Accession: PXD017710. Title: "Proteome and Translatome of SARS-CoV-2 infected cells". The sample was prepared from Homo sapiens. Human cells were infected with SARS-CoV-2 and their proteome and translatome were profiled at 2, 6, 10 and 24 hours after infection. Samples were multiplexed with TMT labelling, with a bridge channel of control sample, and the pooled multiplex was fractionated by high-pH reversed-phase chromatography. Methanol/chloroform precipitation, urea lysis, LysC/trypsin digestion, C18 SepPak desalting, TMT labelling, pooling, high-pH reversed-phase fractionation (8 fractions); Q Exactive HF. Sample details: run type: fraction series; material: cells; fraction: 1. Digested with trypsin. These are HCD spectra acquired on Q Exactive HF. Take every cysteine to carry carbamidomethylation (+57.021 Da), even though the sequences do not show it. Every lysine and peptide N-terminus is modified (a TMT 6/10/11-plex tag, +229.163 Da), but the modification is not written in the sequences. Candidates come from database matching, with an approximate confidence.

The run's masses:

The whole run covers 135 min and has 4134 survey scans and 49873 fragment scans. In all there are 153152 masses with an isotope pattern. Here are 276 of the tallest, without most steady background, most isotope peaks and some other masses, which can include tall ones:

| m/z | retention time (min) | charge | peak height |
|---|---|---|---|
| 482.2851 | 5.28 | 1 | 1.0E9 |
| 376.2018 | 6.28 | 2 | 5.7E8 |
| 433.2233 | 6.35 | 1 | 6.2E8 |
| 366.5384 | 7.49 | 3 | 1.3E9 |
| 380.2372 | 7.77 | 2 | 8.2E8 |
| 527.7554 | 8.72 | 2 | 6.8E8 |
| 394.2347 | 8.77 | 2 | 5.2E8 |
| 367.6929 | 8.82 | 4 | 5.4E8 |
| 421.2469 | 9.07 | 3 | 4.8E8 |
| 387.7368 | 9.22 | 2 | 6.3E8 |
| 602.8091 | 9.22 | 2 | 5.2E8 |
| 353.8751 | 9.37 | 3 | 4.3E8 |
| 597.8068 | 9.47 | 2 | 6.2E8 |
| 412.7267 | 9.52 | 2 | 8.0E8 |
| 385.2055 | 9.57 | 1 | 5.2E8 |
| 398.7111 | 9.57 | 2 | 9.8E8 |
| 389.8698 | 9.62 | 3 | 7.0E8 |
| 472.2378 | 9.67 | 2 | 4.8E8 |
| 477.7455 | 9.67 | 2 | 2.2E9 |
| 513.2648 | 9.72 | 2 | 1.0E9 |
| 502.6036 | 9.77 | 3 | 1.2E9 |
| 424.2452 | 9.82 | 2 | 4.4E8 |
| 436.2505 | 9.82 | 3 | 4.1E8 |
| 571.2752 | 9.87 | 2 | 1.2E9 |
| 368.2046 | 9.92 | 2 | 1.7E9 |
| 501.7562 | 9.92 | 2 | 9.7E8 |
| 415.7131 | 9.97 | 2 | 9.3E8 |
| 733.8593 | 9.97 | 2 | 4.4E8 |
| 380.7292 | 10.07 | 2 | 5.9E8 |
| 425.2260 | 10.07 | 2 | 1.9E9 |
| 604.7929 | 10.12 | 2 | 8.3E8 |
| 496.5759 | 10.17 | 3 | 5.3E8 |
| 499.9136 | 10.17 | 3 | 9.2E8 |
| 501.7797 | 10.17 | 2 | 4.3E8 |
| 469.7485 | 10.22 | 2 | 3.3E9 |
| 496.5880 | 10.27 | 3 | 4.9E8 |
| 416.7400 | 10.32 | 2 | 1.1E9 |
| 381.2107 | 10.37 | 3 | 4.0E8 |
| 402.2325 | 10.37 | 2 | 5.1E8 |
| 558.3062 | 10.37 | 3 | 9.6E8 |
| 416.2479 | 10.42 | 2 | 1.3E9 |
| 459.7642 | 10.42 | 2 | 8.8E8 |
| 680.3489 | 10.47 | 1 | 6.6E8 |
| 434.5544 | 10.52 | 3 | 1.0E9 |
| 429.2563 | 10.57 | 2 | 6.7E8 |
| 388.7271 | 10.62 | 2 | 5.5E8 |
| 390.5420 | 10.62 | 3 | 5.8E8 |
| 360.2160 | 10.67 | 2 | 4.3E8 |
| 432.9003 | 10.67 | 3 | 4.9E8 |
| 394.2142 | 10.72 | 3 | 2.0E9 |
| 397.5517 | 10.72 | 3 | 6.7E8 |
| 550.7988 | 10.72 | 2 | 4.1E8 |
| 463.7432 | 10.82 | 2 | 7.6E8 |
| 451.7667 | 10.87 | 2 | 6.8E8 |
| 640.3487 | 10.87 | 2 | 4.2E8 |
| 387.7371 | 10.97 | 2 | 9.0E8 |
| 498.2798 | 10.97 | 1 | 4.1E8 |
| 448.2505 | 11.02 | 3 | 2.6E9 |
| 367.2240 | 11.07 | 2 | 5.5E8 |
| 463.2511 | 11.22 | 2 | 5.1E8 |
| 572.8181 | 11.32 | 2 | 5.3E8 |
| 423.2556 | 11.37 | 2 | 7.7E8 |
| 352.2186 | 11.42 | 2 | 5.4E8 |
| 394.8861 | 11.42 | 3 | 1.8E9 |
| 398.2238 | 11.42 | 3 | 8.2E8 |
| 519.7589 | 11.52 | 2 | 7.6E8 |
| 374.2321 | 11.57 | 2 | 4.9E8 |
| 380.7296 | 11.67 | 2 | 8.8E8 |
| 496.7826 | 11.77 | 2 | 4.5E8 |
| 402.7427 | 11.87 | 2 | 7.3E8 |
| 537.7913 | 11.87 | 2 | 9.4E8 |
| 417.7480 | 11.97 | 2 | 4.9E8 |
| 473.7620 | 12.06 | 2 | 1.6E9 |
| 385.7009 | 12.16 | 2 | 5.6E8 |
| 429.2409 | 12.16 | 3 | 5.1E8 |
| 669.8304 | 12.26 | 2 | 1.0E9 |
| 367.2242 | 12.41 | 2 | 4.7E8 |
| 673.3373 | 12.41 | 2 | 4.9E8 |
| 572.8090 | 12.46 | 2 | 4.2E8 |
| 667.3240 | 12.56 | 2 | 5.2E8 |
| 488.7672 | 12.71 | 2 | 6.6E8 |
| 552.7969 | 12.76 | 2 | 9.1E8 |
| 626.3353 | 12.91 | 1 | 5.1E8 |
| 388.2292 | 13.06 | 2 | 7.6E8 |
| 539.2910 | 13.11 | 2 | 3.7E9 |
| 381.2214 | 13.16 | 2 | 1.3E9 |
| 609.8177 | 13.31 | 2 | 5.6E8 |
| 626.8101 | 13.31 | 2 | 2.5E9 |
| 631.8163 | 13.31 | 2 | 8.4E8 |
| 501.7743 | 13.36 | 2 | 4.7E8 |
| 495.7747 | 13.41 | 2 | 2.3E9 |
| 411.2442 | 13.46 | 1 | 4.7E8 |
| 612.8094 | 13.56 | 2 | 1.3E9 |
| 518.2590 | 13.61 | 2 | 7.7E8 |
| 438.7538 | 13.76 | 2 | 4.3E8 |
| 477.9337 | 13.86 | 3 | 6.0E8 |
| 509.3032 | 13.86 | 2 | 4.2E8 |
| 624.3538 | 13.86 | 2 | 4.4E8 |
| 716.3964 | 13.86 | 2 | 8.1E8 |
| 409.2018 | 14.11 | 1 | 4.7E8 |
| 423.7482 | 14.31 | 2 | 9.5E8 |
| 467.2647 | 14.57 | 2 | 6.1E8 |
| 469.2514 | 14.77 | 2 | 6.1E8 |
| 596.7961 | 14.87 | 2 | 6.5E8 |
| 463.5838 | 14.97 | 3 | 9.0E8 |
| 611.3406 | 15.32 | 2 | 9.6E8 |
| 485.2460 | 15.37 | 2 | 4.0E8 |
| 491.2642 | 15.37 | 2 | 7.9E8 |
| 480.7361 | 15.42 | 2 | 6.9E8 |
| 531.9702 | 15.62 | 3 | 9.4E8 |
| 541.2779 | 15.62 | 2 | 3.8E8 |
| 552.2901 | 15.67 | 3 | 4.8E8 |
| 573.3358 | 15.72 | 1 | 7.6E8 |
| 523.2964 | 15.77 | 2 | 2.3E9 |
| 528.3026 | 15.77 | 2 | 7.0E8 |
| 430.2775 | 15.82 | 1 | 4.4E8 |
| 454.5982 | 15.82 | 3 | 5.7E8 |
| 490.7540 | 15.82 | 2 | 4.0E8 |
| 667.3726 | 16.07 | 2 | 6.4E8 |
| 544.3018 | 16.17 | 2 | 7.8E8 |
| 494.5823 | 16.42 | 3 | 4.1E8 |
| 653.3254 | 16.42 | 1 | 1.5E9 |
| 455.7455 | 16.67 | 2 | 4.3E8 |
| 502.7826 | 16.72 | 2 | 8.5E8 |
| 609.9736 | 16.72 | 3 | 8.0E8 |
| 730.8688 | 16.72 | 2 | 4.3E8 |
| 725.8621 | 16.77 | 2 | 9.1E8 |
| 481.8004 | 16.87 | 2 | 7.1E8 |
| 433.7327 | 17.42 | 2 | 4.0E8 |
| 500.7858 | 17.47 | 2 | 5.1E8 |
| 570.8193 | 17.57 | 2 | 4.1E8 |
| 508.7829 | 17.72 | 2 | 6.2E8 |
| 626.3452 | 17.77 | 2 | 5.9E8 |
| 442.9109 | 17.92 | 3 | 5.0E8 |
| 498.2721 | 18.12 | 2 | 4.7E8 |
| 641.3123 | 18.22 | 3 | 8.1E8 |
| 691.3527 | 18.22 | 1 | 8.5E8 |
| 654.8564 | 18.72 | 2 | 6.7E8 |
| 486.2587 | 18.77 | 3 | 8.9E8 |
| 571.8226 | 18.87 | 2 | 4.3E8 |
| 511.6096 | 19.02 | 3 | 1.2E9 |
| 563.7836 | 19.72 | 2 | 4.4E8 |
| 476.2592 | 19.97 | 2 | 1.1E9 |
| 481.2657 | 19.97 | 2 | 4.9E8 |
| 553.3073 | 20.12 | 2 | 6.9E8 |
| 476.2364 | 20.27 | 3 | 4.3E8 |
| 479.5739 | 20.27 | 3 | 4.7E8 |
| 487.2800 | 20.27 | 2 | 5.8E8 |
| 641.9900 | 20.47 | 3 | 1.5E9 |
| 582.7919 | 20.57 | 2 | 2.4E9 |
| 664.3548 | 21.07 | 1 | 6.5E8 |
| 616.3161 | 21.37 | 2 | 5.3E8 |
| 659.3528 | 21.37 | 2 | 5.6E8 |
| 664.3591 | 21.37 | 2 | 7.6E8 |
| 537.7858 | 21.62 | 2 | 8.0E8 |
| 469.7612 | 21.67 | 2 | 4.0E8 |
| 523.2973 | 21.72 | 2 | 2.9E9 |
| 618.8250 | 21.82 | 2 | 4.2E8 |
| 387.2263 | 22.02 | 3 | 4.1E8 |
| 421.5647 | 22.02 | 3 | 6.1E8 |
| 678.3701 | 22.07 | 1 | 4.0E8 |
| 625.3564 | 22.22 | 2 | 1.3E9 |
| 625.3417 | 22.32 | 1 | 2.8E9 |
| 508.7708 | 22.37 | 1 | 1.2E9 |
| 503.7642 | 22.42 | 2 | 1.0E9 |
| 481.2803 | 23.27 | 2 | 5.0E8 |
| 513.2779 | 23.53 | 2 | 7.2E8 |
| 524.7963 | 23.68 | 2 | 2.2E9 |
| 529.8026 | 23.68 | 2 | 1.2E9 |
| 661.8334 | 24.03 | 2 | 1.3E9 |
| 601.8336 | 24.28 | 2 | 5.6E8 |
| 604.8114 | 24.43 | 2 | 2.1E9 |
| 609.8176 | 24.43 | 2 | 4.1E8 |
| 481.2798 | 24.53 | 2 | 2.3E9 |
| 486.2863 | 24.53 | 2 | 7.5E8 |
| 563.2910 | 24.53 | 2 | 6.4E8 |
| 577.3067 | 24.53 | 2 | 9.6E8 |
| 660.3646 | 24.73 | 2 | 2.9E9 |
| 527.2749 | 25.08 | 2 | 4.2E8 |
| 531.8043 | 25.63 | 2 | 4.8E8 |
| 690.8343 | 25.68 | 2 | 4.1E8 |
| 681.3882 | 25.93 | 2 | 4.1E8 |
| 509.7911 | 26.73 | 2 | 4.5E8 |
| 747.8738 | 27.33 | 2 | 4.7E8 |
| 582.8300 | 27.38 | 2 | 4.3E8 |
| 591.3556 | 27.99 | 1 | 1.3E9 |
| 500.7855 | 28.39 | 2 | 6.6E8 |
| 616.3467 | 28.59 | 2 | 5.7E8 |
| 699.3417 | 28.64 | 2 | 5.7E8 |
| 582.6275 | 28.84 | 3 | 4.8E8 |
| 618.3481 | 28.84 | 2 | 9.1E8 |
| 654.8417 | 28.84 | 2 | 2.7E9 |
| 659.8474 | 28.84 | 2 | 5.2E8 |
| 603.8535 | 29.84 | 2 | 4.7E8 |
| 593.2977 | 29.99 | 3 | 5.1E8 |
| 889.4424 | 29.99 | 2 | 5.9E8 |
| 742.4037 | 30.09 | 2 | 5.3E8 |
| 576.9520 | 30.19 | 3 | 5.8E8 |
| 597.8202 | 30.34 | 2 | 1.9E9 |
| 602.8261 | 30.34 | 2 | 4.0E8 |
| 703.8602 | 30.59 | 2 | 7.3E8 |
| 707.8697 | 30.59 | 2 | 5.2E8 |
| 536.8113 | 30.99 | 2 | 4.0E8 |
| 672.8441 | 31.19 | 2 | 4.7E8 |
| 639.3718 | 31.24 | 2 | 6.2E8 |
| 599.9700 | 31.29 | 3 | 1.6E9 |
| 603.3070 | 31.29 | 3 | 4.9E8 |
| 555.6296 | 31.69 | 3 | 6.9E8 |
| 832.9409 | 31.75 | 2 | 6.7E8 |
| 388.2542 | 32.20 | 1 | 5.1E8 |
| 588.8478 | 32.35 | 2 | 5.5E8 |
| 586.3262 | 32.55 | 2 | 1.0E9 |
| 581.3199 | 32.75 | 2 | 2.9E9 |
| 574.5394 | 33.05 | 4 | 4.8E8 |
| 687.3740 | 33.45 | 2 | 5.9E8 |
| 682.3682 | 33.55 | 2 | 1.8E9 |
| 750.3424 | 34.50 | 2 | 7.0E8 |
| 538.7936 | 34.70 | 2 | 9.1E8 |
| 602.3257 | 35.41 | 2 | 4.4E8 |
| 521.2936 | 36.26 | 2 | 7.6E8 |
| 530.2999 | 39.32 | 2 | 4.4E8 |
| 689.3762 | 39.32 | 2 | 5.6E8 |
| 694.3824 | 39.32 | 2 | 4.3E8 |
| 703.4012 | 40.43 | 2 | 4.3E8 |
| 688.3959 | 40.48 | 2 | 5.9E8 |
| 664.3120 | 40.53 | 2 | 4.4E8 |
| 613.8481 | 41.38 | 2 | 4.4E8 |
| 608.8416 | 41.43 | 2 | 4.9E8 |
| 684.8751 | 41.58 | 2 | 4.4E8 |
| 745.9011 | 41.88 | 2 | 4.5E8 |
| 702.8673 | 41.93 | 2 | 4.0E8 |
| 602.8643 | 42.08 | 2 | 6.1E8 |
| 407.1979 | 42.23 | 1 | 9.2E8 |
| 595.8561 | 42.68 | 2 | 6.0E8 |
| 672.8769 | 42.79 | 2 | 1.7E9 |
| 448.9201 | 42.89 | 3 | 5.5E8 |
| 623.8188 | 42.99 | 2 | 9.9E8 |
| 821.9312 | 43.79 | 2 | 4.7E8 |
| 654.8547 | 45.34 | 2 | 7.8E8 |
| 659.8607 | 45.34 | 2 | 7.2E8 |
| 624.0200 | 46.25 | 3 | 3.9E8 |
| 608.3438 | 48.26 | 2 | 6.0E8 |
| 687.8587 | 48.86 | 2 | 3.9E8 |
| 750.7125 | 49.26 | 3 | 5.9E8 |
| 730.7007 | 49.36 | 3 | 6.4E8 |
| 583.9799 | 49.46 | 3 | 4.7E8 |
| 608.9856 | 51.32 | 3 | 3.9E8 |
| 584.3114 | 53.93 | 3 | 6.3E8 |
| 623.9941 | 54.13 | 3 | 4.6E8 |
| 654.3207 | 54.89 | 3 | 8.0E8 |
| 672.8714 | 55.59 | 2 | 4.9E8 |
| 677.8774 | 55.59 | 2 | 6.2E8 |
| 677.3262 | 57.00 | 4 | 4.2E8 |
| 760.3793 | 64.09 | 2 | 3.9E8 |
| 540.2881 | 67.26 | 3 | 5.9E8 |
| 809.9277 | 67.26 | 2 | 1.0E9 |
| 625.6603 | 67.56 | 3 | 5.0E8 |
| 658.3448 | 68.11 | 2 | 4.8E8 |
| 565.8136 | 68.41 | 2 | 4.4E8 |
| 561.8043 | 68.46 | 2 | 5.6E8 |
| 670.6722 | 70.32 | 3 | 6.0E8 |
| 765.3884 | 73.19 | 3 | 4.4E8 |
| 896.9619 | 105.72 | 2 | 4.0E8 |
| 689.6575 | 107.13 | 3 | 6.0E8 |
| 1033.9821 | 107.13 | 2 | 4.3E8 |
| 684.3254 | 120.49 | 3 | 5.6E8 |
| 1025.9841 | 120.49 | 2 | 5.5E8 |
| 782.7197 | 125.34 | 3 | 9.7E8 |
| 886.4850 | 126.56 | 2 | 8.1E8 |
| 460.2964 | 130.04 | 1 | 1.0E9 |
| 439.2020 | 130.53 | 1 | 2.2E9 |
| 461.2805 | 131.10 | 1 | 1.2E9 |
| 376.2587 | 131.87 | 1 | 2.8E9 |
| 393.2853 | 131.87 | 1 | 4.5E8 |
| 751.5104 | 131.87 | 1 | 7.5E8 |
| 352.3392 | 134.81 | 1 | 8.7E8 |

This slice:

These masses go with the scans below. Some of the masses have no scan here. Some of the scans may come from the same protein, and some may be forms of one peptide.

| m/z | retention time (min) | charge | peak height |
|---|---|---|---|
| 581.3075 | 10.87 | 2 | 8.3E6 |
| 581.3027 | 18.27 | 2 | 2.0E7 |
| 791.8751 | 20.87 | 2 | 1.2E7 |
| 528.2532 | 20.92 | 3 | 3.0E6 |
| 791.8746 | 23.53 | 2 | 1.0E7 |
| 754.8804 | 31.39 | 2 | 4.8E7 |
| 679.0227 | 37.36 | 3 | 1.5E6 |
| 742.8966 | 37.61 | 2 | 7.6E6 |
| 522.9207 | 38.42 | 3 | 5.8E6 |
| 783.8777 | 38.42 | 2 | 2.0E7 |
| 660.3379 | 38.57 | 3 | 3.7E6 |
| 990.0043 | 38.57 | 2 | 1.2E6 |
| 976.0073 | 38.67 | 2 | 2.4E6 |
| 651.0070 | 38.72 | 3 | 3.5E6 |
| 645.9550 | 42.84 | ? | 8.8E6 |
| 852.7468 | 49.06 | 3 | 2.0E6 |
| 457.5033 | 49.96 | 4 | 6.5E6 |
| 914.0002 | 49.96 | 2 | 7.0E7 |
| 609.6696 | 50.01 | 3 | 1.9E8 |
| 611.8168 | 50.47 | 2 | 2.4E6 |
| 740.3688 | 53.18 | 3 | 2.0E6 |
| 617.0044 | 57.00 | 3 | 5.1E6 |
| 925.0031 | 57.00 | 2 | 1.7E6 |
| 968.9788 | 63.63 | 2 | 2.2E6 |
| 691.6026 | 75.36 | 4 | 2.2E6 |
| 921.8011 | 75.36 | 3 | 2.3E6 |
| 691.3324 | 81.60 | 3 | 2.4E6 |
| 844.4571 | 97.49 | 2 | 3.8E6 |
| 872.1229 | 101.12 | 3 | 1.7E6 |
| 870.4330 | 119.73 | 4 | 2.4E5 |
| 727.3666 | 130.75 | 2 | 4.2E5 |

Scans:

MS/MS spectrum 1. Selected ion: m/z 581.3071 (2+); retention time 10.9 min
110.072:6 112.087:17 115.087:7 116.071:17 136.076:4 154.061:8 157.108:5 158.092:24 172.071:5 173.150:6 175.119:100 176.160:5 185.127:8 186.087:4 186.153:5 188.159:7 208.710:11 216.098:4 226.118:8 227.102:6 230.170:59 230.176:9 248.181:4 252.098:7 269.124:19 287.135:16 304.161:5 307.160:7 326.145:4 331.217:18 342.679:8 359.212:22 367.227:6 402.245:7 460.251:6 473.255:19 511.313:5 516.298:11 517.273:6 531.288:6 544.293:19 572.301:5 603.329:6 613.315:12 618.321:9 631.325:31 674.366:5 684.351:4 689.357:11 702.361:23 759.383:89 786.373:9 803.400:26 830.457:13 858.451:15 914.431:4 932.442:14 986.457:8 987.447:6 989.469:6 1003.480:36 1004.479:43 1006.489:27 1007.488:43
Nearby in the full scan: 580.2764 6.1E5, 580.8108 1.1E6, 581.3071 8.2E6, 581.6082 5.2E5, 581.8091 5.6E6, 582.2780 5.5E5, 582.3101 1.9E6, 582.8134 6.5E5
Candidate peptides:
1. ENASAGVER | 99%
Assigned peaks: 175.12 = y1 | 759.38 = b6 | 230.17 = tag ion | 631.33 = b4 | 803.40 = y8 | 158.09 = y1-17 | 702.36 = b5 | 359.21 = b1 | 544.29 = b3 | 473.26 = b2 | 331.22 = a1 | 112.09 = imm R-17 | 287.14 = y2-17 | 858.45 = b7 | 830.46 = a7 | 613.32 = b4-18 | 516.30 = a3 | 689.36 = y7 | 786.37 = y8-17 | 618.32 = y6 | 603.33 = a4 | 460.25 = y4 | 531.29 = y5 | 157.11 = y1-18 | 674.37 = a5 | 572.30 = precursor-18^2 | 304.16 = y2 | 216.10 = int. SAG | 684.35 = b5-18 | 186.09 = int. NA

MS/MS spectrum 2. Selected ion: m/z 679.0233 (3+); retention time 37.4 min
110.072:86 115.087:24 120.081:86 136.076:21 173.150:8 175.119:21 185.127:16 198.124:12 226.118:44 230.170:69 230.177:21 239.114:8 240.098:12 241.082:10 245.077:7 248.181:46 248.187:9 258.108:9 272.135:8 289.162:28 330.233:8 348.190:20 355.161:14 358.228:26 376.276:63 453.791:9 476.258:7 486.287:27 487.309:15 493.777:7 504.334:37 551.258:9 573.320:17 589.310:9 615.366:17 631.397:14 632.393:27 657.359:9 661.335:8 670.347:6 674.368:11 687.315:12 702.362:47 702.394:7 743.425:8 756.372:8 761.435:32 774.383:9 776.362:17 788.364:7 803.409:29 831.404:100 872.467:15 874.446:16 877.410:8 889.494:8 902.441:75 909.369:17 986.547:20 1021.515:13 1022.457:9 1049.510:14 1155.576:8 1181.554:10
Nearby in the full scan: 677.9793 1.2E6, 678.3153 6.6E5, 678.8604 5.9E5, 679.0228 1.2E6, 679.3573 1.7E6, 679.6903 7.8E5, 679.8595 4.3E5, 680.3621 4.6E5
Candidate peptides:
1. QQSEEAFPQEQQK | 99%
Assigned peaks: 831.40 = b5 | 120.08 = imm F | 902.44 = b6 | 230.17 = tag ion | 376.28 = y1 | 702.36 = b4 | 226.12 = int. PQ | 504.33 = y2 | 761.44 = y4 | 803.41 = a5 | 486.29 = b2 | 632.39 = y3 | 358.23 = b1 | 986.55 = y6 | 615.37 = y3-17 | 573.32 = b3 | 874.45 = a6 | 487.31 = y2-17 | 872.47 = y5-17 | 1049.51 = b7 | 355.16 = int. PQE | 1021.52 = a7 | 198.12 = int. PQ-28 | 240.10 = int. QE-18 | 674.37 = a4 | 258.11 = int. QE | 743.43 = y4-18 | 330.23 = a1 | 889.49 = y5 | 493.78 = y6^2

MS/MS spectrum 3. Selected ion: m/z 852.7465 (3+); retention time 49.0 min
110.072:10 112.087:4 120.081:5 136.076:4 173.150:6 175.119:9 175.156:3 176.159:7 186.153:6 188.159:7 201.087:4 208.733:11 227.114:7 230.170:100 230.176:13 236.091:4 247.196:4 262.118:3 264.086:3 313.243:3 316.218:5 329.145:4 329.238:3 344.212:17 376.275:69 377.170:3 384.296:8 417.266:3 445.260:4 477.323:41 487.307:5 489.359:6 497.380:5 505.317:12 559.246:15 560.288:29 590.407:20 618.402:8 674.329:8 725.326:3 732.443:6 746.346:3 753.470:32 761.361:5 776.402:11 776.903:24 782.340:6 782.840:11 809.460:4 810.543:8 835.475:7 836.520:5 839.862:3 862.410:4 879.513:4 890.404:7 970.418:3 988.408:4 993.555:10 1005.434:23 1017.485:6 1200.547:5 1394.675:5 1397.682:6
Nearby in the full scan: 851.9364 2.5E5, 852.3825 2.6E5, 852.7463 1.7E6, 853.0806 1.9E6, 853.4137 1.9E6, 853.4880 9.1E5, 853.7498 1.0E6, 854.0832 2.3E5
Candidate peptides:
1. NTDNSEDSRAEDNFNLEK | 99%
Assigned peaks: 230.17 = tag ion | 376.28 = y1 | 560.29 = b3 | 1005.43 = b7 | 344.21 = b1 | 505.32 = y2 | 776.40 = y11^2 | 782.84 = b12^2+i | 993.56 = y6 | 618.40 = y3 | 674.33 = b4 | 890.40 = b6 | 732.44 = y4 | 782.34 = b12^2 | 487.31 = y2-18 | 120.08 = imm F | 761.36 = b5 | 316.22 = a1 | 112.09 = imm R-17 | 988.41 = b7-17 | 862.41 = a6 | 879.51 = y5 | 445.26 = b2 | 417.27 = a2

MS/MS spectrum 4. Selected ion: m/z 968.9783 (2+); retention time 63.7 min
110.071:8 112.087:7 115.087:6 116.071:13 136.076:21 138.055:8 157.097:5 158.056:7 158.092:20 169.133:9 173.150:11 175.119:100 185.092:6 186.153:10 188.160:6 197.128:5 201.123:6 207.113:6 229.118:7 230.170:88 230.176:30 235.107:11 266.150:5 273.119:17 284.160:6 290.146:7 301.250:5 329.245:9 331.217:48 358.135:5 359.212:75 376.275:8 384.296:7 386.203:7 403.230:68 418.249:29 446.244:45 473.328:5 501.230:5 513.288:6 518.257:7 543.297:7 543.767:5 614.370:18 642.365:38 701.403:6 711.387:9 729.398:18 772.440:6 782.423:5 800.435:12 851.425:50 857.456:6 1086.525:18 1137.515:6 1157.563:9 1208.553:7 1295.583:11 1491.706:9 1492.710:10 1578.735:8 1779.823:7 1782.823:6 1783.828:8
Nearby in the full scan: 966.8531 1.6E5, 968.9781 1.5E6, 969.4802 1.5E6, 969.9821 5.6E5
Candidate peptides:
1. ESPVSAGNDAYVDLDR | 99%
Assigned peaks: 175.12 = y1 | 230.17 = tag ion | 359.21 = b1 | 403.23 = y3 | 851.43 = y7 | 331.22 = a1 | 446.24 = b2 | 642.37 = b4 | 418.25 = a2 | 136.08 = imm Y | 158.09 = y1-17 | 1086.53 = b9 | 614.37 = a4 | 729.40 = b5 | 273.12 = y2-17 | 800.44 = b6 | 1295.58 = y12 | 235.11 = int. AY | 1492.71 = y14+i | 711.39 = b5-18 | 1491.71 = y14 | 169.13 = int. PV-28 | 1157.56 = b10 | 1578.74 = y15 | 1208.55 = y11 | 112.09 = imm R-17 | 386.20 = y3-17 | 543.30 = b3 | 290.15 = y2 | 229.12 = int. DL | 518.26 = y4 | 1137.52 = y10 | 701.40 = a5 | 772.44 = a6 | 207.11 = int. AY-28 | 201.12 = int. DL-28 | 185.09 = int. SP | 857.46 = b7 | 284.16 = int. SPV | 266.15 = int. SPV-18 | 358.14 = int. AGND | 782.42 = b6-18 | 197.13 = int. PV | 157.10 = int. SP-28 | 501.23 = y4-17

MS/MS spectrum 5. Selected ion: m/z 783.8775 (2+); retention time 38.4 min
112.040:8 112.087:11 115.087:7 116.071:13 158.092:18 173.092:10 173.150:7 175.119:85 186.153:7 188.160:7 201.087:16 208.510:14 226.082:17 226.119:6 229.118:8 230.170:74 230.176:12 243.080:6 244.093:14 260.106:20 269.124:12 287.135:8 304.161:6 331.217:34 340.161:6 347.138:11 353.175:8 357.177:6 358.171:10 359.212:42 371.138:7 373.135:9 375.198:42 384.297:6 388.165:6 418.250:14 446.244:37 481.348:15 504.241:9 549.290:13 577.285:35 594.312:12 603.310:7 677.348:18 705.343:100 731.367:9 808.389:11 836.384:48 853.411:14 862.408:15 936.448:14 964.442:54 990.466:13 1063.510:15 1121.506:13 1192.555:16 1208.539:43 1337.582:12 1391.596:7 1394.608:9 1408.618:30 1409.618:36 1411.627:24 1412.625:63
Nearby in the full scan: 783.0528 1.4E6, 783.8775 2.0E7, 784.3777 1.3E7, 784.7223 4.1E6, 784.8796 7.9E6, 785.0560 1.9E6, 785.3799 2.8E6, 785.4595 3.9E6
Candidate peptides:
1. ESMQMQVEAER | 99%
Assigned peaks: 705.34 = b4 | 175.12 = y1 | 230.17 = tag ion | 964.44 = b6 | 836.38 = b5 | 1208.54 = y10 | 359.21 = b1 | 375.20 = y3 | 446.24 = b2 | 577.29 = b3 | 331.22 = a1 | 260.11 = int. MQ | 677.35 = a4 | 158.09 = y1-17 | 201.09 = int. EA | 1192.56 = b8 | 1063.51 = b7 | 862.41 = y7 | 936.45 = a6 | 418.25 = a2 | 1121.51 = y9 | 990.47 = y8 | 549.29 = a3 | 112.09 = imm R-17 | 347.14 = int. SMQ | 808.39 = a5 | 358.17 = y3-17 | 173.09 = int. EA-28 | 731.37 = y6 | 504.24 = y4 | 229.12 = int. VE | 287.14 = y2-17 | 603.31 = y5 | 304.16 = y2 | 357.18 = int. QVE | 388.17 = int. QMQ

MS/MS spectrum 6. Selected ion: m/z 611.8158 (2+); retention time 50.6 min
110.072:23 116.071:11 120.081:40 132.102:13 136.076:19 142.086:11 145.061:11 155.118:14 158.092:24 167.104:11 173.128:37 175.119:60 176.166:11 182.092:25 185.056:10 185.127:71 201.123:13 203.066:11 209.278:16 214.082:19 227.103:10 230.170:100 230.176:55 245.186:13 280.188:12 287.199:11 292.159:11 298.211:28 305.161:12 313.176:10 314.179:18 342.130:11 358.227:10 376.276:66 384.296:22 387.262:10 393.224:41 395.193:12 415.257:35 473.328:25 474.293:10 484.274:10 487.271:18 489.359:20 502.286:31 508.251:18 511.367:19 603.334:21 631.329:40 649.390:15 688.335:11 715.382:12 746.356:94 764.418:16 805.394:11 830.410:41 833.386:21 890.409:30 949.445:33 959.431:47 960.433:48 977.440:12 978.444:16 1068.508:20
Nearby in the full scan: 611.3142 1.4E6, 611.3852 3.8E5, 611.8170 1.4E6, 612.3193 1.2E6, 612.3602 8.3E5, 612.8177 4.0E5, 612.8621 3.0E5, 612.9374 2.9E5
Candidate peptides:
1. QELDDAFR | 99%
Assigned peaks: 230.17 = tag ion | 175.12 = y1 | 393.22 = y3 | 830.41 = b5 | 120.08 = imm F | 158.09 = y1-17 | 487.27 = b2 | 508.25 = y4 | 715.38 = b4 | 305.16 = y2-17 | 358.23 = b1

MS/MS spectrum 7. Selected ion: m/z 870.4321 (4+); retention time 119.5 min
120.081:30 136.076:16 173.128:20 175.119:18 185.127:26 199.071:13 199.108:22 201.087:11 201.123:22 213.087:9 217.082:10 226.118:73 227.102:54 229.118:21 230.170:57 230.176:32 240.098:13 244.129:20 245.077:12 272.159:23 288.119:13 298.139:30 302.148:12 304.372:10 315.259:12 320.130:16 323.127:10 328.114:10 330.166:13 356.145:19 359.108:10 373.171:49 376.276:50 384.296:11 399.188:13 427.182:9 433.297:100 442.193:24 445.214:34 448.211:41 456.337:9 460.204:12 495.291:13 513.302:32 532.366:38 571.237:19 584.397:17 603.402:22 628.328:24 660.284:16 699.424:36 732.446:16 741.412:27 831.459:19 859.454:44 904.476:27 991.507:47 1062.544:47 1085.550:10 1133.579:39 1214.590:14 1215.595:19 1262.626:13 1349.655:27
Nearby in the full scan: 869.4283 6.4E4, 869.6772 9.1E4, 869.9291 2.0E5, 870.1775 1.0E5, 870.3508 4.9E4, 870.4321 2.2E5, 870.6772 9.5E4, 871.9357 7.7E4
Candidate peptides:
1. ILQDCPEEPEAINDEEQFDEIEAVGK isolated at M+3 | 90%
Assigned peaks: 433.30 = y2 | 230.17 = tag ion | 376.28 = y1 | 859.45 = b5 | 532.37 = y3 | 699.42 = b4 | 120.08 = imm F | 298.14 = int. PEA | 603.40 = y4 | 1215.60 = b8+i | 831.46 = a5 | 356.15 = int. PEE | 584.40 = b3 | 732.45 = y5 | 1214.59 = b8 | 315.26 = a1 | 1085.55 = b7 | 427.18 = int. EPEA | 456.34 = b2

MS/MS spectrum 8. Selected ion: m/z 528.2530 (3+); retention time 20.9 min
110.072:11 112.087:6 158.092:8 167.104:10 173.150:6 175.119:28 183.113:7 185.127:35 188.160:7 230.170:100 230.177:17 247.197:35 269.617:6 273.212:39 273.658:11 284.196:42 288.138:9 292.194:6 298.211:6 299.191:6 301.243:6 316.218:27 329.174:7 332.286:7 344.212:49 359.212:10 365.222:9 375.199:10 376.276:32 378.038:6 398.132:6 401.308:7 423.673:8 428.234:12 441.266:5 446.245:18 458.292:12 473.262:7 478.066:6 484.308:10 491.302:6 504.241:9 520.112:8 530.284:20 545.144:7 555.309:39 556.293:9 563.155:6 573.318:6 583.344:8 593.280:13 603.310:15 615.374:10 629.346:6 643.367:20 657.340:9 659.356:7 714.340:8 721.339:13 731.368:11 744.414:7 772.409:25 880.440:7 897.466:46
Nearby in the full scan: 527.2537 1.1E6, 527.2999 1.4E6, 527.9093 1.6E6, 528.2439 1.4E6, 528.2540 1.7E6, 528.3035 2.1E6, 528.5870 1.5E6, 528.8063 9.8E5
Against scan 5, this peptide measures about 16.00 Da heavier. Shared peaks include scan 5's b1, b2, y1, y3, y4, y5 and y6. Moved by the same mass: that scan's b3 to 593.28, b4 to 721.34.
Candidate peptides:
1. ESM(+15.99)QMQVEAER | 99%
Assigned peaks: 230.17 = tag ion | 175.12 = y1 | 446.25 = b2 | 603.31 = y5 | 593.28 = b3 | 721.34 = b4 | 428.23 = b2-18 | 731.37 = y6 | 375.20 = y3 | 359.21 = b1 | 504.24 = y4 | 657.34 = b4-64 | 714.34 = y6-17 | 158.09 = y1-17 | 112.09 = imm R-17

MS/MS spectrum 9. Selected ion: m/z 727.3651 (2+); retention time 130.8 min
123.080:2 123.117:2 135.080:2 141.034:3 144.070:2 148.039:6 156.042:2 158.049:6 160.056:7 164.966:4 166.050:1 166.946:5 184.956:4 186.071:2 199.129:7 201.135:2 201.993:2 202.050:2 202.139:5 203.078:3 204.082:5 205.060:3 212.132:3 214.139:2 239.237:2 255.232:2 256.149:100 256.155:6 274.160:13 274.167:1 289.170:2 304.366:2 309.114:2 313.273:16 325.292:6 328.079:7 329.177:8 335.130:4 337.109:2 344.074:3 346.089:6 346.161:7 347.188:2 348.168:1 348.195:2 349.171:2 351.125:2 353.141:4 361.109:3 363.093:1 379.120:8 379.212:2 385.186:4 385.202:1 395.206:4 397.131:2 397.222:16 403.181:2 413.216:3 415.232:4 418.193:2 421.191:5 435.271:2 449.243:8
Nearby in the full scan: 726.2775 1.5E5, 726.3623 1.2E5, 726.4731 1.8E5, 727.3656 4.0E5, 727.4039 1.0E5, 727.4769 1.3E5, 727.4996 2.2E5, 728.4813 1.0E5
Candidate peptides: unidentified

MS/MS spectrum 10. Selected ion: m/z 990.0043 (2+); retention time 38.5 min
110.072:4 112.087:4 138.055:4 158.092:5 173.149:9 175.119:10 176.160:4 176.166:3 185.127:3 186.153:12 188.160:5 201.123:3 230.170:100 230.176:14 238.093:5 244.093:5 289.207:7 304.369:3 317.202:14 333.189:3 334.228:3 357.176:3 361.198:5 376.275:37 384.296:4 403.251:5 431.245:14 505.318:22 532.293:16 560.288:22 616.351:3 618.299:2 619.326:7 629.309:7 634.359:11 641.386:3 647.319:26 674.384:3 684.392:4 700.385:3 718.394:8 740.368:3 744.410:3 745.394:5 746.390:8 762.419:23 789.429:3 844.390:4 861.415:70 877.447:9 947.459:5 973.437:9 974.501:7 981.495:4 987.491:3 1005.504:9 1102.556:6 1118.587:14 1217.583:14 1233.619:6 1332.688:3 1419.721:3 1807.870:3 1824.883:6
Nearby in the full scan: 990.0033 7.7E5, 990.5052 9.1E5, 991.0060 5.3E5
Candidate peptides:
1. SNESVDIQDQEEK | 99%
Assigned peaks: 230.17 = tag ion | 861.42 = b6 | 376.28 = y1 | 647.32 = b4 | 762.42 = y4 | 560.29 = b3 | 505.32 = y2 | 532.29 = a3 | 1217.58 = b9 | 317.20 = b1 | 431.25 = b2 | 1118.59 = y7 | 634.36 = y3 | 1005.50 = y6 | 877.45 = y5 | 746.39 = b5 | 718.39 = a5 | 619.33 = a4 | 629.31 = b4-18 | 289.21 = a1 | 974.50 = b7 | 1233.62 = y8 | 1102.56 = b8 | 745.39 = y4-17 | 244.09 = int. NE | 403.25 = a2 | 981.50 = precursor-17^2 | 844.39 = b6-17 | 616.35 = y3-18 | 744.41 = y4-18 | 1332.69 = y9 | 1419.72 = y10 | 357.18 = int. DIQ | 987.49 = y6-18

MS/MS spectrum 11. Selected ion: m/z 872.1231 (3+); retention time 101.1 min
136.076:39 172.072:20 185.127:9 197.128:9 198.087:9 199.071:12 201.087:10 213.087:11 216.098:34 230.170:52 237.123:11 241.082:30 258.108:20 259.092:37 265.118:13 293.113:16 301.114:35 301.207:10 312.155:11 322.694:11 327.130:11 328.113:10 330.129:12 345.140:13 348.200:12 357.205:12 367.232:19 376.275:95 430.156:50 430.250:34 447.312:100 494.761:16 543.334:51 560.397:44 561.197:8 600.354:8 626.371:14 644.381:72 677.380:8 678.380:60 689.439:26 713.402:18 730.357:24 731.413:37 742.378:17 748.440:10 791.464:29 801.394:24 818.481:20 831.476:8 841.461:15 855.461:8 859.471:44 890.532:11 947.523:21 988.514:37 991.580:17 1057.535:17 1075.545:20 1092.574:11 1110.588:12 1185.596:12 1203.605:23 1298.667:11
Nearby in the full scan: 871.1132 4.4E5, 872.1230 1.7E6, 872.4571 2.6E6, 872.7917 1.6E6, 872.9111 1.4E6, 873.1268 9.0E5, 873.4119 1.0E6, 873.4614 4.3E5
Candidate peptides:
1. AELTSQESQISTYEEELAK | 99%
Assigned peaks: 447.31 = y2 | 376.28 = y1 | 644.38 = b4 | 230.17 = tag ion | 543.33 = b3 | 859.47 = b6 | 560.40 = y3 | 136.08 = imm Y | 731.41 = b5 | 988.51 = b7 | 259.09 = int. EE | 430.25 = b2 | 216.10 = int. SQ | 241.08 = int. EE-18 | 689.44 = y4 | 1203.61 = b9 | 947.52 = y6 | 258.11 = int. QE | 818.48 = y5 | 1075.55 = b8 | 713.40 = b5-18 | 1057.54 = b8-18 | 293.11 = int. YE | 841.46 = b6-18 | 626.37 = b4-18 | 265.12 = int. TY | 345.14 = int. SQE | 1185.60 = b9-18 | 1110.59 = y7 | 237.12 = int. TY-28 | 327.13 = int. SQE-18 | 1092.57 = y7-18 | 1298.67 = y9 | 301.21 = b1 | 185.13 = int. LA | 198.09 = int. SQ-18 | 831.48 = a6

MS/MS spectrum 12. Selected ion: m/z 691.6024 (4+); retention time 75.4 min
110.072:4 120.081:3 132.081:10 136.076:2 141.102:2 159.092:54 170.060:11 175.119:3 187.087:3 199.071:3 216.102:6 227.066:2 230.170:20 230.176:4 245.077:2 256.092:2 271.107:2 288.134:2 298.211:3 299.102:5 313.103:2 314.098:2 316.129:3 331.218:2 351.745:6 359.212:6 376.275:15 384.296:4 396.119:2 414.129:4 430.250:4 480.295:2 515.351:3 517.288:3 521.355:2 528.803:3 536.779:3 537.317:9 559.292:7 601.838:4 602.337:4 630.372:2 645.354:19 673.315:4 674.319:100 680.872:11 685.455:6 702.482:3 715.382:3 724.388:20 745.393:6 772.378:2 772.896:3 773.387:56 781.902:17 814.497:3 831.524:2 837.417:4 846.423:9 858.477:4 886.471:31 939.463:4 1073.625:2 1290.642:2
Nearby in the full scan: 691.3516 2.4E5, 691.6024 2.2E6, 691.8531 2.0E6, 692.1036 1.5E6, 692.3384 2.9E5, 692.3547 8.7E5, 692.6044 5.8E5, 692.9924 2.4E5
Candidate peptides:
1. EAEDVIWEDSASENQEGLRK | 99%
Assigned peaks: 674.32 = b4 | 773.39 = b5 | 159.09 = imm W | 886.47 = b6 | 230.17 = tag ion | 724.39 = y11^2 | 645.35 = y9^2 | 781.90 = y12^2 | 376.28 = y1 | 680.87 = y10^2 | 846.42 = y13^2 | 537.32 = y7^2 | 559.29 = b3 | 359.21 = b1 | 745.39 = a5 | 351.75 = y4^2 | 685.46 = y4-17 | 602.34 = y8^2+i | 601.84 = y8^2 | 430.25 = b2 | 939.46 = y14^2 | 837.42 = y13-18^2 | 858.48 = a6 | 814.50 = y5-17 | 772.90 = y12-18^2 | 515.35 = y2-17 | 715.38 = y11-18^2 | 316.13 = int. WE | 702.48 = y4 | 528.80 = y7-17^2 | 245.08 = int. ED | 288.13 = int. WE-28 | 331.22 = a1 | 480.30 = y6^2 | 831.52 = y5 | 1073.63 = y7 | 227.07 = int. ED-18

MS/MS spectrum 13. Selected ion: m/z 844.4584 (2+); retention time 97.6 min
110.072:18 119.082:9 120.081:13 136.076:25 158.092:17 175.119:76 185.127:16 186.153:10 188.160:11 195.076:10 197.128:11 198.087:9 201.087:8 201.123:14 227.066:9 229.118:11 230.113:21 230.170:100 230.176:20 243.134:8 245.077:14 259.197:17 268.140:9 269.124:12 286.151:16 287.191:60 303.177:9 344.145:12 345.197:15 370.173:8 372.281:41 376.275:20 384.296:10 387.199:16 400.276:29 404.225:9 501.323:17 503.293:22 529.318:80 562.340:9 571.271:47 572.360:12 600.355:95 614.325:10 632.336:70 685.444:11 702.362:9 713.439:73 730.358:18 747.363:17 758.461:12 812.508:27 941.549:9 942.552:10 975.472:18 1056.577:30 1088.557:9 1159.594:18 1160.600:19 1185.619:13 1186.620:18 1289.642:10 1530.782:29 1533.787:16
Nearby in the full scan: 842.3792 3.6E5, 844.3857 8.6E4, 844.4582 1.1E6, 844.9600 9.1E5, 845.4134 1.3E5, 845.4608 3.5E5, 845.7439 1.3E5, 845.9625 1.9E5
Candidate peptides:
1. GLEAIVEDEVTQR | 99%
Assigned peaks: 230.17 = tag ion | 600.36 = b4 | 529.32 = b3 | 175.12 = y1 | 713.44 = b5 | 632.34 = y5 | 287.19 = b1 | 372.28 = a2 | 1056.58 = b8 | 400.28 = b2 | 812.51 = b6 | 503.29 = y4 | 230.11 = int. TQ | 1160.60 = y10+i | 975.47 = y8 | 1186.62 = b9+i | 1159.59 = y10 | 501.32 = a3 | 747.36 = y6 | 158.09 = y1-17 | 259.20 = a1 | 286.15 = y2-17 | 185.13 = int. AI | 387.20 = y3-17 | 201.12 = int. VT | 245.08 = int. ED | 1185.62 = b9 | 572.36 = a4 | 344.15 = int. VED | 229.12 = int. VE | 685.44 = a5 | 614.33 = y5-18 | 303.18 = y2 | 227.07 = int. ED-18 | 404.23 = y3 | 1088.56 = y9 | 941.55 = b7 | 243.13 = int. LE | 201.09 = int. EA

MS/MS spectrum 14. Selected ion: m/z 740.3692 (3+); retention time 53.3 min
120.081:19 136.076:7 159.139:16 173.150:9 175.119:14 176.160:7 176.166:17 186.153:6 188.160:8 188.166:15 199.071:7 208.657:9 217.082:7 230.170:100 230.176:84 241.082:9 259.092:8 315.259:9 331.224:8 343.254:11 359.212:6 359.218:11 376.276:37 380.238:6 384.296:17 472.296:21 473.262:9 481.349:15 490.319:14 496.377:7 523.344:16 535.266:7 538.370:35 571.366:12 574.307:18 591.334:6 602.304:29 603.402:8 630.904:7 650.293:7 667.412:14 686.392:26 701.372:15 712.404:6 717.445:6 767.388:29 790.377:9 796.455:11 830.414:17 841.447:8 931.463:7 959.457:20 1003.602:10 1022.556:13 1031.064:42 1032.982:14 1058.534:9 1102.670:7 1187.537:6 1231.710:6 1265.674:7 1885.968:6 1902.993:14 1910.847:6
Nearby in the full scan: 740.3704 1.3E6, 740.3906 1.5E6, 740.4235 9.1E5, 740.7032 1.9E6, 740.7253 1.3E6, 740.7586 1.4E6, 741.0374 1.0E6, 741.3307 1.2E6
Candidate peptides:
1. ESQSEREEFESEFK | 90%
Assigned peaks: 230.17 = tag ion | 376.28 = y1 | 120.08 = imm F | 574.31 = b3 | 523.34 = y2 | 790.38 = b5 | 1187.54 = b8-17 | 359.21 = b1

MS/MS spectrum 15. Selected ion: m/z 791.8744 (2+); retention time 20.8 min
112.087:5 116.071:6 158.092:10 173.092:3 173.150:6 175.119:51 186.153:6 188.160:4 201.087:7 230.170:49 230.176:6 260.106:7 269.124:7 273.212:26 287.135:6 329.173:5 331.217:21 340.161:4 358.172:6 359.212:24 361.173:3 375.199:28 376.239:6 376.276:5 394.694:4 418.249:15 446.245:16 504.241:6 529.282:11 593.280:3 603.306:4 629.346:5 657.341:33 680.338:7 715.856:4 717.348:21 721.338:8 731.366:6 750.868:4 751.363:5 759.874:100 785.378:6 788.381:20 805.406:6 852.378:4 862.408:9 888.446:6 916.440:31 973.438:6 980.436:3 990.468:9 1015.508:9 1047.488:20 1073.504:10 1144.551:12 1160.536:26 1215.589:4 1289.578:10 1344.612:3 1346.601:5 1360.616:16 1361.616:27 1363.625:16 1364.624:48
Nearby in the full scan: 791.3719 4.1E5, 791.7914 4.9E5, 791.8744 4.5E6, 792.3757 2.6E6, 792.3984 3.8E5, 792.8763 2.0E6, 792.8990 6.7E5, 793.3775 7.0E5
The same neutral mass as scan 8, in a different charge state and at about the same time. Recurring here: that scan's b2, b3, b4, y1, y3, y4, y5 and y6.
Candidate peptides:
1. ESM(+15.99)QMQVEAER | 99%
Assigned peaks: 759.87 = precursor-64^2 | 175.12 = y1 | 230.17 = tag ion | 657.34 = b4-64 | 916.44 = b6-64 | 375.20 = y3 | 1160.54 = y10-64 | 359.21 = b1 | 331.22 = a1 | 788.38 = b5-64 | 446.25 = b2 | 418.25 = a2 | 1144.55 = b8-64 | 529.28 = b3-64 | 1073.50 = y9-64 | 158.09 = y1-17 | 1015.51 = b7-64 | 990.47 = y8 | 862.41 = y7 | 721.34 = b4 | 731.37 = y6 | 358.17 = y3-17 | 287.14 = y2-17 | 504.24 = y4 | 973.44 = y8-17 | 112.09 = imm R-17 | 852.38 = b5 | 1215.59 = b9-64 | 603.31 = y5 | 980.44 = b6 | 593.28 = b3

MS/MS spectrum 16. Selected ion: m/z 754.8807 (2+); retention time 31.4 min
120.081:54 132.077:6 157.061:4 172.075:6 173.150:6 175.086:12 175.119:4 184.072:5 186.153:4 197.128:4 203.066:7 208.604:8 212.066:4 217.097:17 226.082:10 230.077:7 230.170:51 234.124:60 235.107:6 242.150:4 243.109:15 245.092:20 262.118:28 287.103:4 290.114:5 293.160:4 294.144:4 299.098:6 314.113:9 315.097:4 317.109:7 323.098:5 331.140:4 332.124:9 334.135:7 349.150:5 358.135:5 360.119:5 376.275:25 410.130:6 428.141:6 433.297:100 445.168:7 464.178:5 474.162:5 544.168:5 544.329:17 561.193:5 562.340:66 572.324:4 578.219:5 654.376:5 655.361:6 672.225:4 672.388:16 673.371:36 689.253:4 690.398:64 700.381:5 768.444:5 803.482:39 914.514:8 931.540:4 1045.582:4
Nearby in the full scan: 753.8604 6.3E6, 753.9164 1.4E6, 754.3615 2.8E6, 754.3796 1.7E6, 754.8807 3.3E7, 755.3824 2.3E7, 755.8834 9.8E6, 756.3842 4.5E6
Candidate peptides: none found

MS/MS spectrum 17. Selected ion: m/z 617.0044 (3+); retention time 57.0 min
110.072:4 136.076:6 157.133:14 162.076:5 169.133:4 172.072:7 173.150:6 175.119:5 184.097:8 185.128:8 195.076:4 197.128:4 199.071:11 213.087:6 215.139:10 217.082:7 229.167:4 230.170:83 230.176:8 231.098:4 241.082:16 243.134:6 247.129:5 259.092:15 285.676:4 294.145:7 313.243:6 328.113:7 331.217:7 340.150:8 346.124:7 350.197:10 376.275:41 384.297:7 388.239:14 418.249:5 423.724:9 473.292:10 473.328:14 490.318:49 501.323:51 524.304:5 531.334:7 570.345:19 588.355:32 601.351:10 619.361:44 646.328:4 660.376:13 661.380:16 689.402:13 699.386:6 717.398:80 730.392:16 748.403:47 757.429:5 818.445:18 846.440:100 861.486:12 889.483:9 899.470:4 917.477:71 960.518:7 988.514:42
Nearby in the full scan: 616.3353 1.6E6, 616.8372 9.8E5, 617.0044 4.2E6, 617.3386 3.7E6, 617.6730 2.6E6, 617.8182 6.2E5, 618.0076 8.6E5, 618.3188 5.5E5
Candidate peptides:
1. TGISEEAAIEENK | 99%
Assigned peaks: 846.44 = b6 | 230.17 = tag ion | 717.40 = b5 | 917.48 = b7 | 501.32 = b3 | 490.32 = y2 | 748.40 = y4 | 619.36 = y3 | 988.51 = b8 | 376.28 = y1 | 588.36 = b4 | 570.35 = b4-18 | 818.45 = a6 | 730.39 = y4-18 | 241.08 = int. EE-18 | 259.09 = int. EE | 157.13 = int. AI-28 | 473.33 = a3 | 388.24 = b2 | 689.40 = a5 | 861.49 = y5 | 199.07 = int. SE-18 | 601.35 = y3-18 | 473.29 = y2-17 | 215.14 = int. IE-28 | 889.48 = a7 | 185.13 = int. AI | 346.12 = int. SEE | 331.22 = b1 | 217.08 = int. SE | 960.52 = a8 | 328.11 = int. SEE-18 | 243.13 = int. IE | 699.39 = b5-18 | 231.10 = int. EE-28 | 899.47 = b7-18

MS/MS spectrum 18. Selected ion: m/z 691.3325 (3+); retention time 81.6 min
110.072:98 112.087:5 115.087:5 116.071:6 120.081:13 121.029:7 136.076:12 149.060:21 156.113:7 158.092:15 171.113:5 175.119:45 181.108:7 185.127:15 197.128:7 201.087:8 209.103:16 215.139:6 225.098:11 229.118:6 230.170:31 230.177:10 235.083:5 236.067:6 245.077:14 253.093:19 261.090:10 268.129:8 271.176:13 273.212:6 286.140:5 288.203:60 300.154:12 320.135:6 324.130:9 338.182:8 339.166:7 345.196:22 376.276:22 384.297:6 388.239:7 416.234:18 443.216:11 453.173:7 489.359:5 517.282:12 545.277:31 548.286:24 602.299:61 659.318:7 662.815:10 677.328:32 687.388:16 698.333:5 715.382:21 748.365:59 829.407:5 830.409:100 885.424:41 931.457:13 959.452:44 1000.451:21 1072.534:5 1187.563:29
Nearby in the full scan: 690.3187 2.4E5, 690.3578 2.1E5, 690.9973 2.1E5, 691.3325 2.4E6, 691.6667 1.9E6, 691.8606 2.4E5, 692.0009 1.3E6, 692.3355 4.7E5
Candidate peptides:
1. DAEGLDEIDHAEMELR | 99%
Assigned peaks: 830.41 = b6 | 110.07 = imm H | 602.30 = b4 | 288.20 = y2 | 748.37 = y6 | 175.12 = y1 | 959.45 = b7 | 885.42 = y7 | 677.33 = y5 | 545.28 = b3 | 230.17 = tag ion | 1187.56 = b9 | 548.29 = y4 | 345.20 = b1 | 715.38 = b5 | 1000.45 = y8 | 253.09 = int. DH | 416.23 = b2 | 209.10 = int. HA | 687.39 = a5 | 158.09 = y1-17 | 245.08 = int. DE | 271.18 = y2-17 | 931.46 = a7 | 517.28 = a3 | 300.15 = int. EGL | 443.22 = y7^2 | 225.10 = int. DH-28 | 261.09 = int. EM | 662.82 = b10^2 | 324.13 = int. DHA | 201.09 = int. AE | 181.11 = int. HA-28 | 388.24 = a2 | 339.17 = y5^2 | 659.32 = y5-18 | 453.17 = int. DHAE | 229.12 = int. LD | 698.33 = b11^2 | 286.14 = int. GLD | 112.09 = imm R-17 | 171.11 = int. GL | 1072.53 = b8

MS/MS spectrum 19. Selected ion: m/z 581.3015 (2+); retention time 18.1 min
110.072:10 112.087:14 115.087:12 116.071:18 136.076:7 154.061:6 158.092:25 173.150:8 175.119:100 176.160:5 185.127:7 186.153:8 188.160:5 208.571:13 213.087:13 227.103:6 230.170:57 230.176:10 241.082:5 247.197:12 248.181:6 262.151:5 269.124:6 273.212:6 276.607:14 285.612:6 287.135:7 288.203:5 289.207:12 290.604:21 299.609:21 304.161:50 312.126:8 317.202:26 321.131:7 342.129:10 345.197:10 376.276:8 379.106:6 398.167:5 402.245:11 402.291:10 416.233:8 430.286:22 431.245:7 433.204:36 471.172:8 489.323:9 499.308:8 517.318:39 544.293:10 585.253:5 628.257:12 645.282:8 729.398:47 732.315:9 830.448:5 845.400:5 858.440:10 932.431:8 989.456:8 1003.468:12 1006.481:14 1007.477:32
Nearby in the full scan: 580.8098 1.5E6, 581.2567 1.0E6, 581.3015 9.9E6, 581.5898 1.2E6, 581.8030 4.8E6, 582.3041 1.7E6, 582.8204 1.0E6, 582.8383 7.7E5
Candidate peptides:
1. SLSPDEER | 99%
Assigned peaks: 175.12 = y1 | 230.17 = tag ion | 304.16 = y2 | 729.40 = b5 | 517.32 = b3 | 433.20 = y3 | 317.20 = b1 | 158.09 = y1-17 | 430.29 = b2 | 112.09 = imm R-17 | 213.09 = int. PD | 289.21 = a1 | 628.26 = y5-17 | 402.29 = a2 | 858.44 = b6 | 342.13 = int. PDE | 732.32 = y6 | 489.32 = a3 | 499.31 = b3-18 | 471.17 = int. PDEE | 645.28 = y5 | 287.14 = y2-17 | 830.45 = a6 | 845.40 = y7

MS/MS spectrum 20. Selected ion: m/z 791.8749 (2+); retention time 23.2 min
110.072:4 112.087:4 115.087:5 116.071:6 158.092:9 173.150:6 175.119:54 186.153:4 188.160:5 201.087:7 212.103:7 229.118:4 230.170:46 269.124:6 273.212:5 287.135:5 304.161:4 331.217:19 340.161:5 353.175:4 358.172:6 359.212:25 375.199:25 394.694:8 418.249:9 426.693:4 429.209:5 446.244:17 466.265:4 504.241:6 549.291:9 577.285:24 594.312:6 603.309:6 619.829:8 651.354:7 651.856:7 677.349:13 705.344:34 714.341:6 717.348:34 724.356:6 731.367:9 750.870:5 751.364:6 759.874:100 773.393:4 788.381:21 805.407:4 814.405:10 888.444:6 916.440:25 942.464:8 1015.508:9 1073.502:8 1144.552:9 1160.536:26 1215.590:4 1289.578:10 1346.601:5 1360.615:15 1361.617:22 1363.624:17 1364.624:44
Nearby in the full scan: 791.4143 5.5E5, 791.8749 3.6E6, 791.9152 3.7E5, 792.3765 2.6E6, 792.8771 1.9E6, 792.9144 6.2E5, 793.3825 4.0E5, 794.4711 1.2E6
Same precursor as scan 15, but 2 min later. A modification may sit on another residue here, which would move the fragments between the two sites. The peaks in common include scan 15's b1, b2, y1, y3, y4, y5 and y6.
Candidate peptides:
1. ESMQM(+15.99)QVEAER | 99%
Assigned peaks: 759.87 = precursor-64^2 | 175.12 = y1 | 230.17 = tag ion | 705.34 = b4 | 1160.54 = y10-64 | 359.21 = b1 | 375.20 = y3 | 916.44 = b6-64 | 577.29 = b3 | 788.38 = b5-64 | 331.22 = a1 | 446.24 = b2 | 677.35 = a4 | 814.41 = y7-64 | 158.09 = y1-17 | 549.29 = a3 | 731.37 = y6 | 418.25 = a2 | 1015.51 = b7-64 | 1144.55 = b8-64 | 1073.50 = y9-64 | 942.46 = y8-64 | 504.24 = y4 | 358.17 = y3-17 | 714.34 = y6-17 | 603.31 = y5 | 287.14 = y2-17 | 112.09 = imm R-17 | 1215.59 = b9-64 | 304.16 = y2

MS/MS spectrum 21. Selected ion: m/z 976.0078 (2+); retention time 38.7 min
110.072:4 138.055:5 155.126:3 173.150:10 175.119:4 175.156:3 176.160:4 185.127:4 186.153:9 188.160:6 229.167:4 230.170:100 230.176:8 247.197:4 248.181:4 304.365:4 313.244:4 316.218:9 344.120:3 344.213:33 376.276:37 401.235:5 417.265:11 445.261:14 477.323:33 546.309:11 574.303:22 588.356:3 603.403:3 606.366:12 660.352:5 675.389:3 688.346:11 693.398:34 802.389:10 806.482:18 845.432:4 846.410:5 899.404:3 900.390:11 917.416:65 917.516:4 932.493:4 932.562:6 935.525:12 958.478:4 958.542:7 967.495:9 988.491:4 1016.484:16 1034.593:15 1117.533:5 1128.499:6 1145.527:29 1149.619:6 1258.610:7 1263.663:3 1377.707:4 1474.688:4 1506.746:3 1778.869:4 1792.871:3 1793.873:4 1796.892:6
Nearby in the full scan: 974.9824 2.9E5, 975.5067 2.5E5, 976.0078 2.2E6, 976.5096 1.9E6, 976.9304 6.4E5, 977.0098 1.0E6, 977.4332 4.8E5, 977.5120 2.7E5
Candidate peptides:
1. NTENNDVEISETK | 99%
Assigned peaks: 230.17 = tag ion | 917.42 = b6 | 376.28 = y1 | 693.40 = y4 | 477.32 = y2 | 344.21 = b1 | 1145.53 = b8 | 574.30 = b3 | 806.48 = y5 | 1016.48 = b7 | 1034.59 = y7 | 445.26 = b2 | 935.53 = y6 | 606.37 = y3 | 900.39 = b6-17 | 688.35 = b4 | 546.31 = a3 | 417.27 = a2 | 802.39 = b5 | 316.22 = a1 | 967.50 = precursor-17^2 | 1258.61 = b9 | 1128.50 = b8-17 | 1149.62 = y8 | 1117.53 = a8 | 660.35 = a4 | 1377.71 = y10 | 1474.69 = b11 | 917.52 = y6-18 | 988.49 = a7 | 675.39 = y4-18 | 588.36 = y3-18 | 1263.66 = y9 | 344.12 = int. NND | 1506.75 = y11 | 899.40 = b6-18

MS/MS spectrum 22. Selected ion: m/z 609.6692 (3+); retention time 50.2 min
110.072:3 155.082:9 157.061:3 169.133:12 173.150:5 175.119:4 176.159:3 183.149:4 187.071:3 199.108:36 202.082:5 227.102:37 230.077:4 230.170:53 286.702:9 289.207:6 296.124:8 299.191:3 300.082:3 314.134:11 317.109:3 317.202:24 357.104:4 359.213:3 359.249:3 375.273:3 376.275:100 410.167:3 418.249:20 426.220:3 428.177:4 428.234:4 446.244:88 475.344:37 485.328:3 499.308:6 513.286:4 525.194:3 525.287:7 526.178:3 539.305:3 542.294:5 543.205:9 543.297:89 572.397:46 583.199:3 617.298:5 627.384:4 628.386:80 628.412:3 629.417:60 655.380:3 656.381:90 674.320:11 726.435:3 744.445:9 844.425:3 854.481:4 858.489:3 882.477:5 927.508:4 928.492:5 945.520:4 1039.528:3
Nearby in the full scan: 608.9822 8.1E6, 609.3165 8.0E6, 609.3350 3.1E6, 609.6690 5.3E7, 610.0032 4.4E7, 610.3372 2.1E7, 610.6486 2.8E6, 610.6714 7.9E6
Candidate peptides:
1. SEPIPESNDGPVK | 99%
Assigned peaks: 376.28 = y1 | 656.38 = b4 | 543.30 = b3 | 446.24 = b2 | 628.39 = a4 | 629.42 = y4 | 230.17 = tag ion | 572.40 = y3 | 475.34 = y2 | 227.10 = int. EP | 199.11 = int. EP-28 | 317.20 = b1 | 418.25 = a2 | 314.13 = int. PES | 286.70 = y3^2 | 543.21 = int. PESND | 155.08 = int. GP | 744.45 = y5 | 296.12 = int. PES-18 | 525.29 = b3-18 | 289.21 = a1 | 202.08 = int. SN | 882.48 = b6 | 928.49 = y7-17 | 945.52 = y7 | 927.51 = y7-18 | 428.23 = b2-18 | 854.48 = a6 | 230.08 = int. ND | 428.18 = int. PESN | 726.44 = y5-18 | 317.11 = int. SND | 359.25 = y1-17 | 858.49 = y6

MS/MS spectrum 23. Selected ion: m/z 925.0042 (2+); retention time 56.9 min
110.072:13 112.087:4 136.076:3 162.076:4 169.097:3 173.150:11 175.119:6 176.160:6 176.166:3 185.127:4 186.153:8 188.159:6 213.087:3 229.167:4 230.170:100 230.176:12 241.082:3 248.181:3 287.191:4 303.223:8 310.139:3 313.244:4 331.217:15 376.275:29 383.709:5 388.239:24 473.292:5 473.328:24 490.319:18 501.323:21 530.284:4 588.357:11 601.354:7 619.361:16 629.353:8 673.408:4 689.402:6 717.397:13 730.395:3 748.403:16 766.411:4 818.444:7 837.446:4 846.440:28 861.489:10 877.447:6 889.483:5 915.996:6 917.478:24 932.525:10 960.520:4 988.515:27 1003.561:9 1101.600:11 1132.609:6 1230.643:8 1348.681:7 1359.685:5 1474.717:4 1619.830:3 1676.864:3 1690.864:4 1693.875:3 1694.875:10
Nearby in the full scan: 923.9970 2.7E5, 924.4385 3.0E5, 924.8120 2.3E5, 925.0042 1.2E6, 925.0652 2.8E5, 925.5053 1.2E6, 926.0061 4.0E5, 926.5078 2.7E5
The same neutral mass as scan 17, in a different charge state and at about the same time. The peaks in common include that scan's b6, b7, b8, y1, y2, y3, y4 and y5.
Candidate peptides:
1. TGISEEAAIEENK | 99%
Assigned peaks: 230.17 = tag ion | 376.28 = y1 | 846.44 = b6 | 988.52 = b8 | 473.33 = a3 | 917.48 = b7 | 388.24 = b2 | 501.32 = b3 | 490.32 = y2 | 748.40 = y4 | 619.36 = y3 | 331.22 = b1 | 717.40 = b5 | 1101.60 = b9 | 588.36 = b4 | 932.53 = y6 | 861.49 = y5 | 1003.56 = y7 | 1230.64 = b10 | 303.22 = a1 | 601.35 = y3-18 | 1348.68 = y10 | 818.44 = a6 | 916.00 = precursor-18^2 | 689.40 = a5 | 1132.61 = y8 | 1359.69 = b11 | 473.29 = y2-17 | 889.48 = a7 | 185.13 = int. AI | 960.52 = a8 | 730.40 = y4-18

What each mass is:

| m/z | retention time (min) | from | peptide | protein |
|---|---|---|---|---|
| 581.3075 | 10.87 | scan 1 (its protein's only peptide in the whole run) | ENASAGVER | RAB13 (rests on one peptide) |
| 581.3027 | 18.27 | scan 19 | SLSPDEER | RIF1 |
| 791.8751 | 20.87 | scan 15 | ESM(+15.99)QMQVEAER | STOML2 |
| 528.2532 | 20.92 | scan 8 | ESM(+15.99)QMQVEAER | STOML2 |
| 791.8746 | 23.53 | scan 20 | ESMQM(+15.99)QVEAER | STOML2 |
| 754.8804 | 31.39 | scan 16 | not assigned | - |
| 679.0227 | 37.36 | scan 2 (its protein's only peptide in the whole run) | QQSEEAFPQEQQK | GLCE (rests on one peptide) |
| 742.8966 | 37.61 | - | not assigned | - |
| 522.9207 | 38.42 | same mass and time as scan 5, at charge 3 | ESMQMQVEAER | STOML2 |
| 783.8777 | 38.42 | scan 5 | ESMQMQVEAER | STOML2 |
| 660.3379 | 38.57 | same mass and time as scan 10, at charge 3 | SNESVDIQDQEEK | RIF1 |
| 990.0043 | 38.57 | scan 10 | SNESVDIQDQEEK | RIF1 |
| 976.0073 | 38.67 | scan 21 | NTENNDVEISETK | RIF1 |
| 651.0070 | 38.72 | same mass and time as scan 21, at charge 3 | NTENNDVEISETK | RIF1 |
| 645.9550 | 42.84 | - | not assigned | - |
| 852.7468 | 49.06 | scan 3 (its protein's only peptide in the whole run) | NTDNSEDSRAEDNFNLEK | PBRM1 (rests on one peptide) |
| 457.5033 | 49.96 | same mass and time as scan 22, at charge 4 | SEPIPESNDGPVK | PDIA3 |
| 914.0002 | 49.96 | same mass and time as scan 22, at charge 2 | SEPIPESNDGPVK | PDIA3 |
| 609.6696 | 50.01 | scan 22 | SEPIPESNDGPVK | PDIA3 |
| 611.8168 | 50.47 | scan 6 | QELDDAFR | CDC42BPA |
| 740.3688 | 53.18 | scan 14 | ESQSEREEFESEFK | CDC42BPA |
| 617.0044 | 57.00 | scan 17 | TGISEEAAIEENK | RIF1 |
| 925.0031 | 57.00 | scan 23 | TGISEEAAIEENK | RIF1 |
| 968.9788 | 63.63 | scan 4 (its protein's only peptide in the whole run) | ESPVSAGNDAYVDLDR | HOOK3 (rests on one peptide) |
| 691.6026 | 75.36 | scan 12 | EAEDVIWEDSASENQEGLRK | RNASEH2A |
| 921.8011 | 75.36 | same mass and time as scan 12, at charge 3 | EAEDVIWEDSASENQEGLRK | RNASEH2A |
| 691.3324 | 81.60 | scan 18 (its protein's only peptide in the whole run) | DAEGLDEIDHAEMELR | ATP2B4 (rests on one peptide) |
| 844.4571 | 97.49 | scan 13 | GLEAIVEDEVTQR | GPAT3 |
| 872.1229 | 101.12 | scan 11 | AELTSQESQISTYEEELAK | EPS15 |
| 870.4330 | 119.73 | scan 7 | ILQDCPEEPEAINDEEQFDEIEAVGK isolated at M+3 | SESTD1 |
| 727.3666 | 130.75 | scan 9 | not assigned | - |

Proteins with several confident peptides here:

- Scans 6 and 14: 2 peptides of Serine/threonine-protein kinase MRCK alpha (CDC42BPA, Q5VT25). These scans cover residues 521-528 and 749-762 of its 1732 residues.
- Scans 10, 17, 19, 21 and 23: 4 peptides of Telomere-associated protein RIF1 (RIF1, Q5UIP0). These scans cover residues 1576-1588, 1751-1763, 1935-1947 and 2391-2398 of its 2472 residues.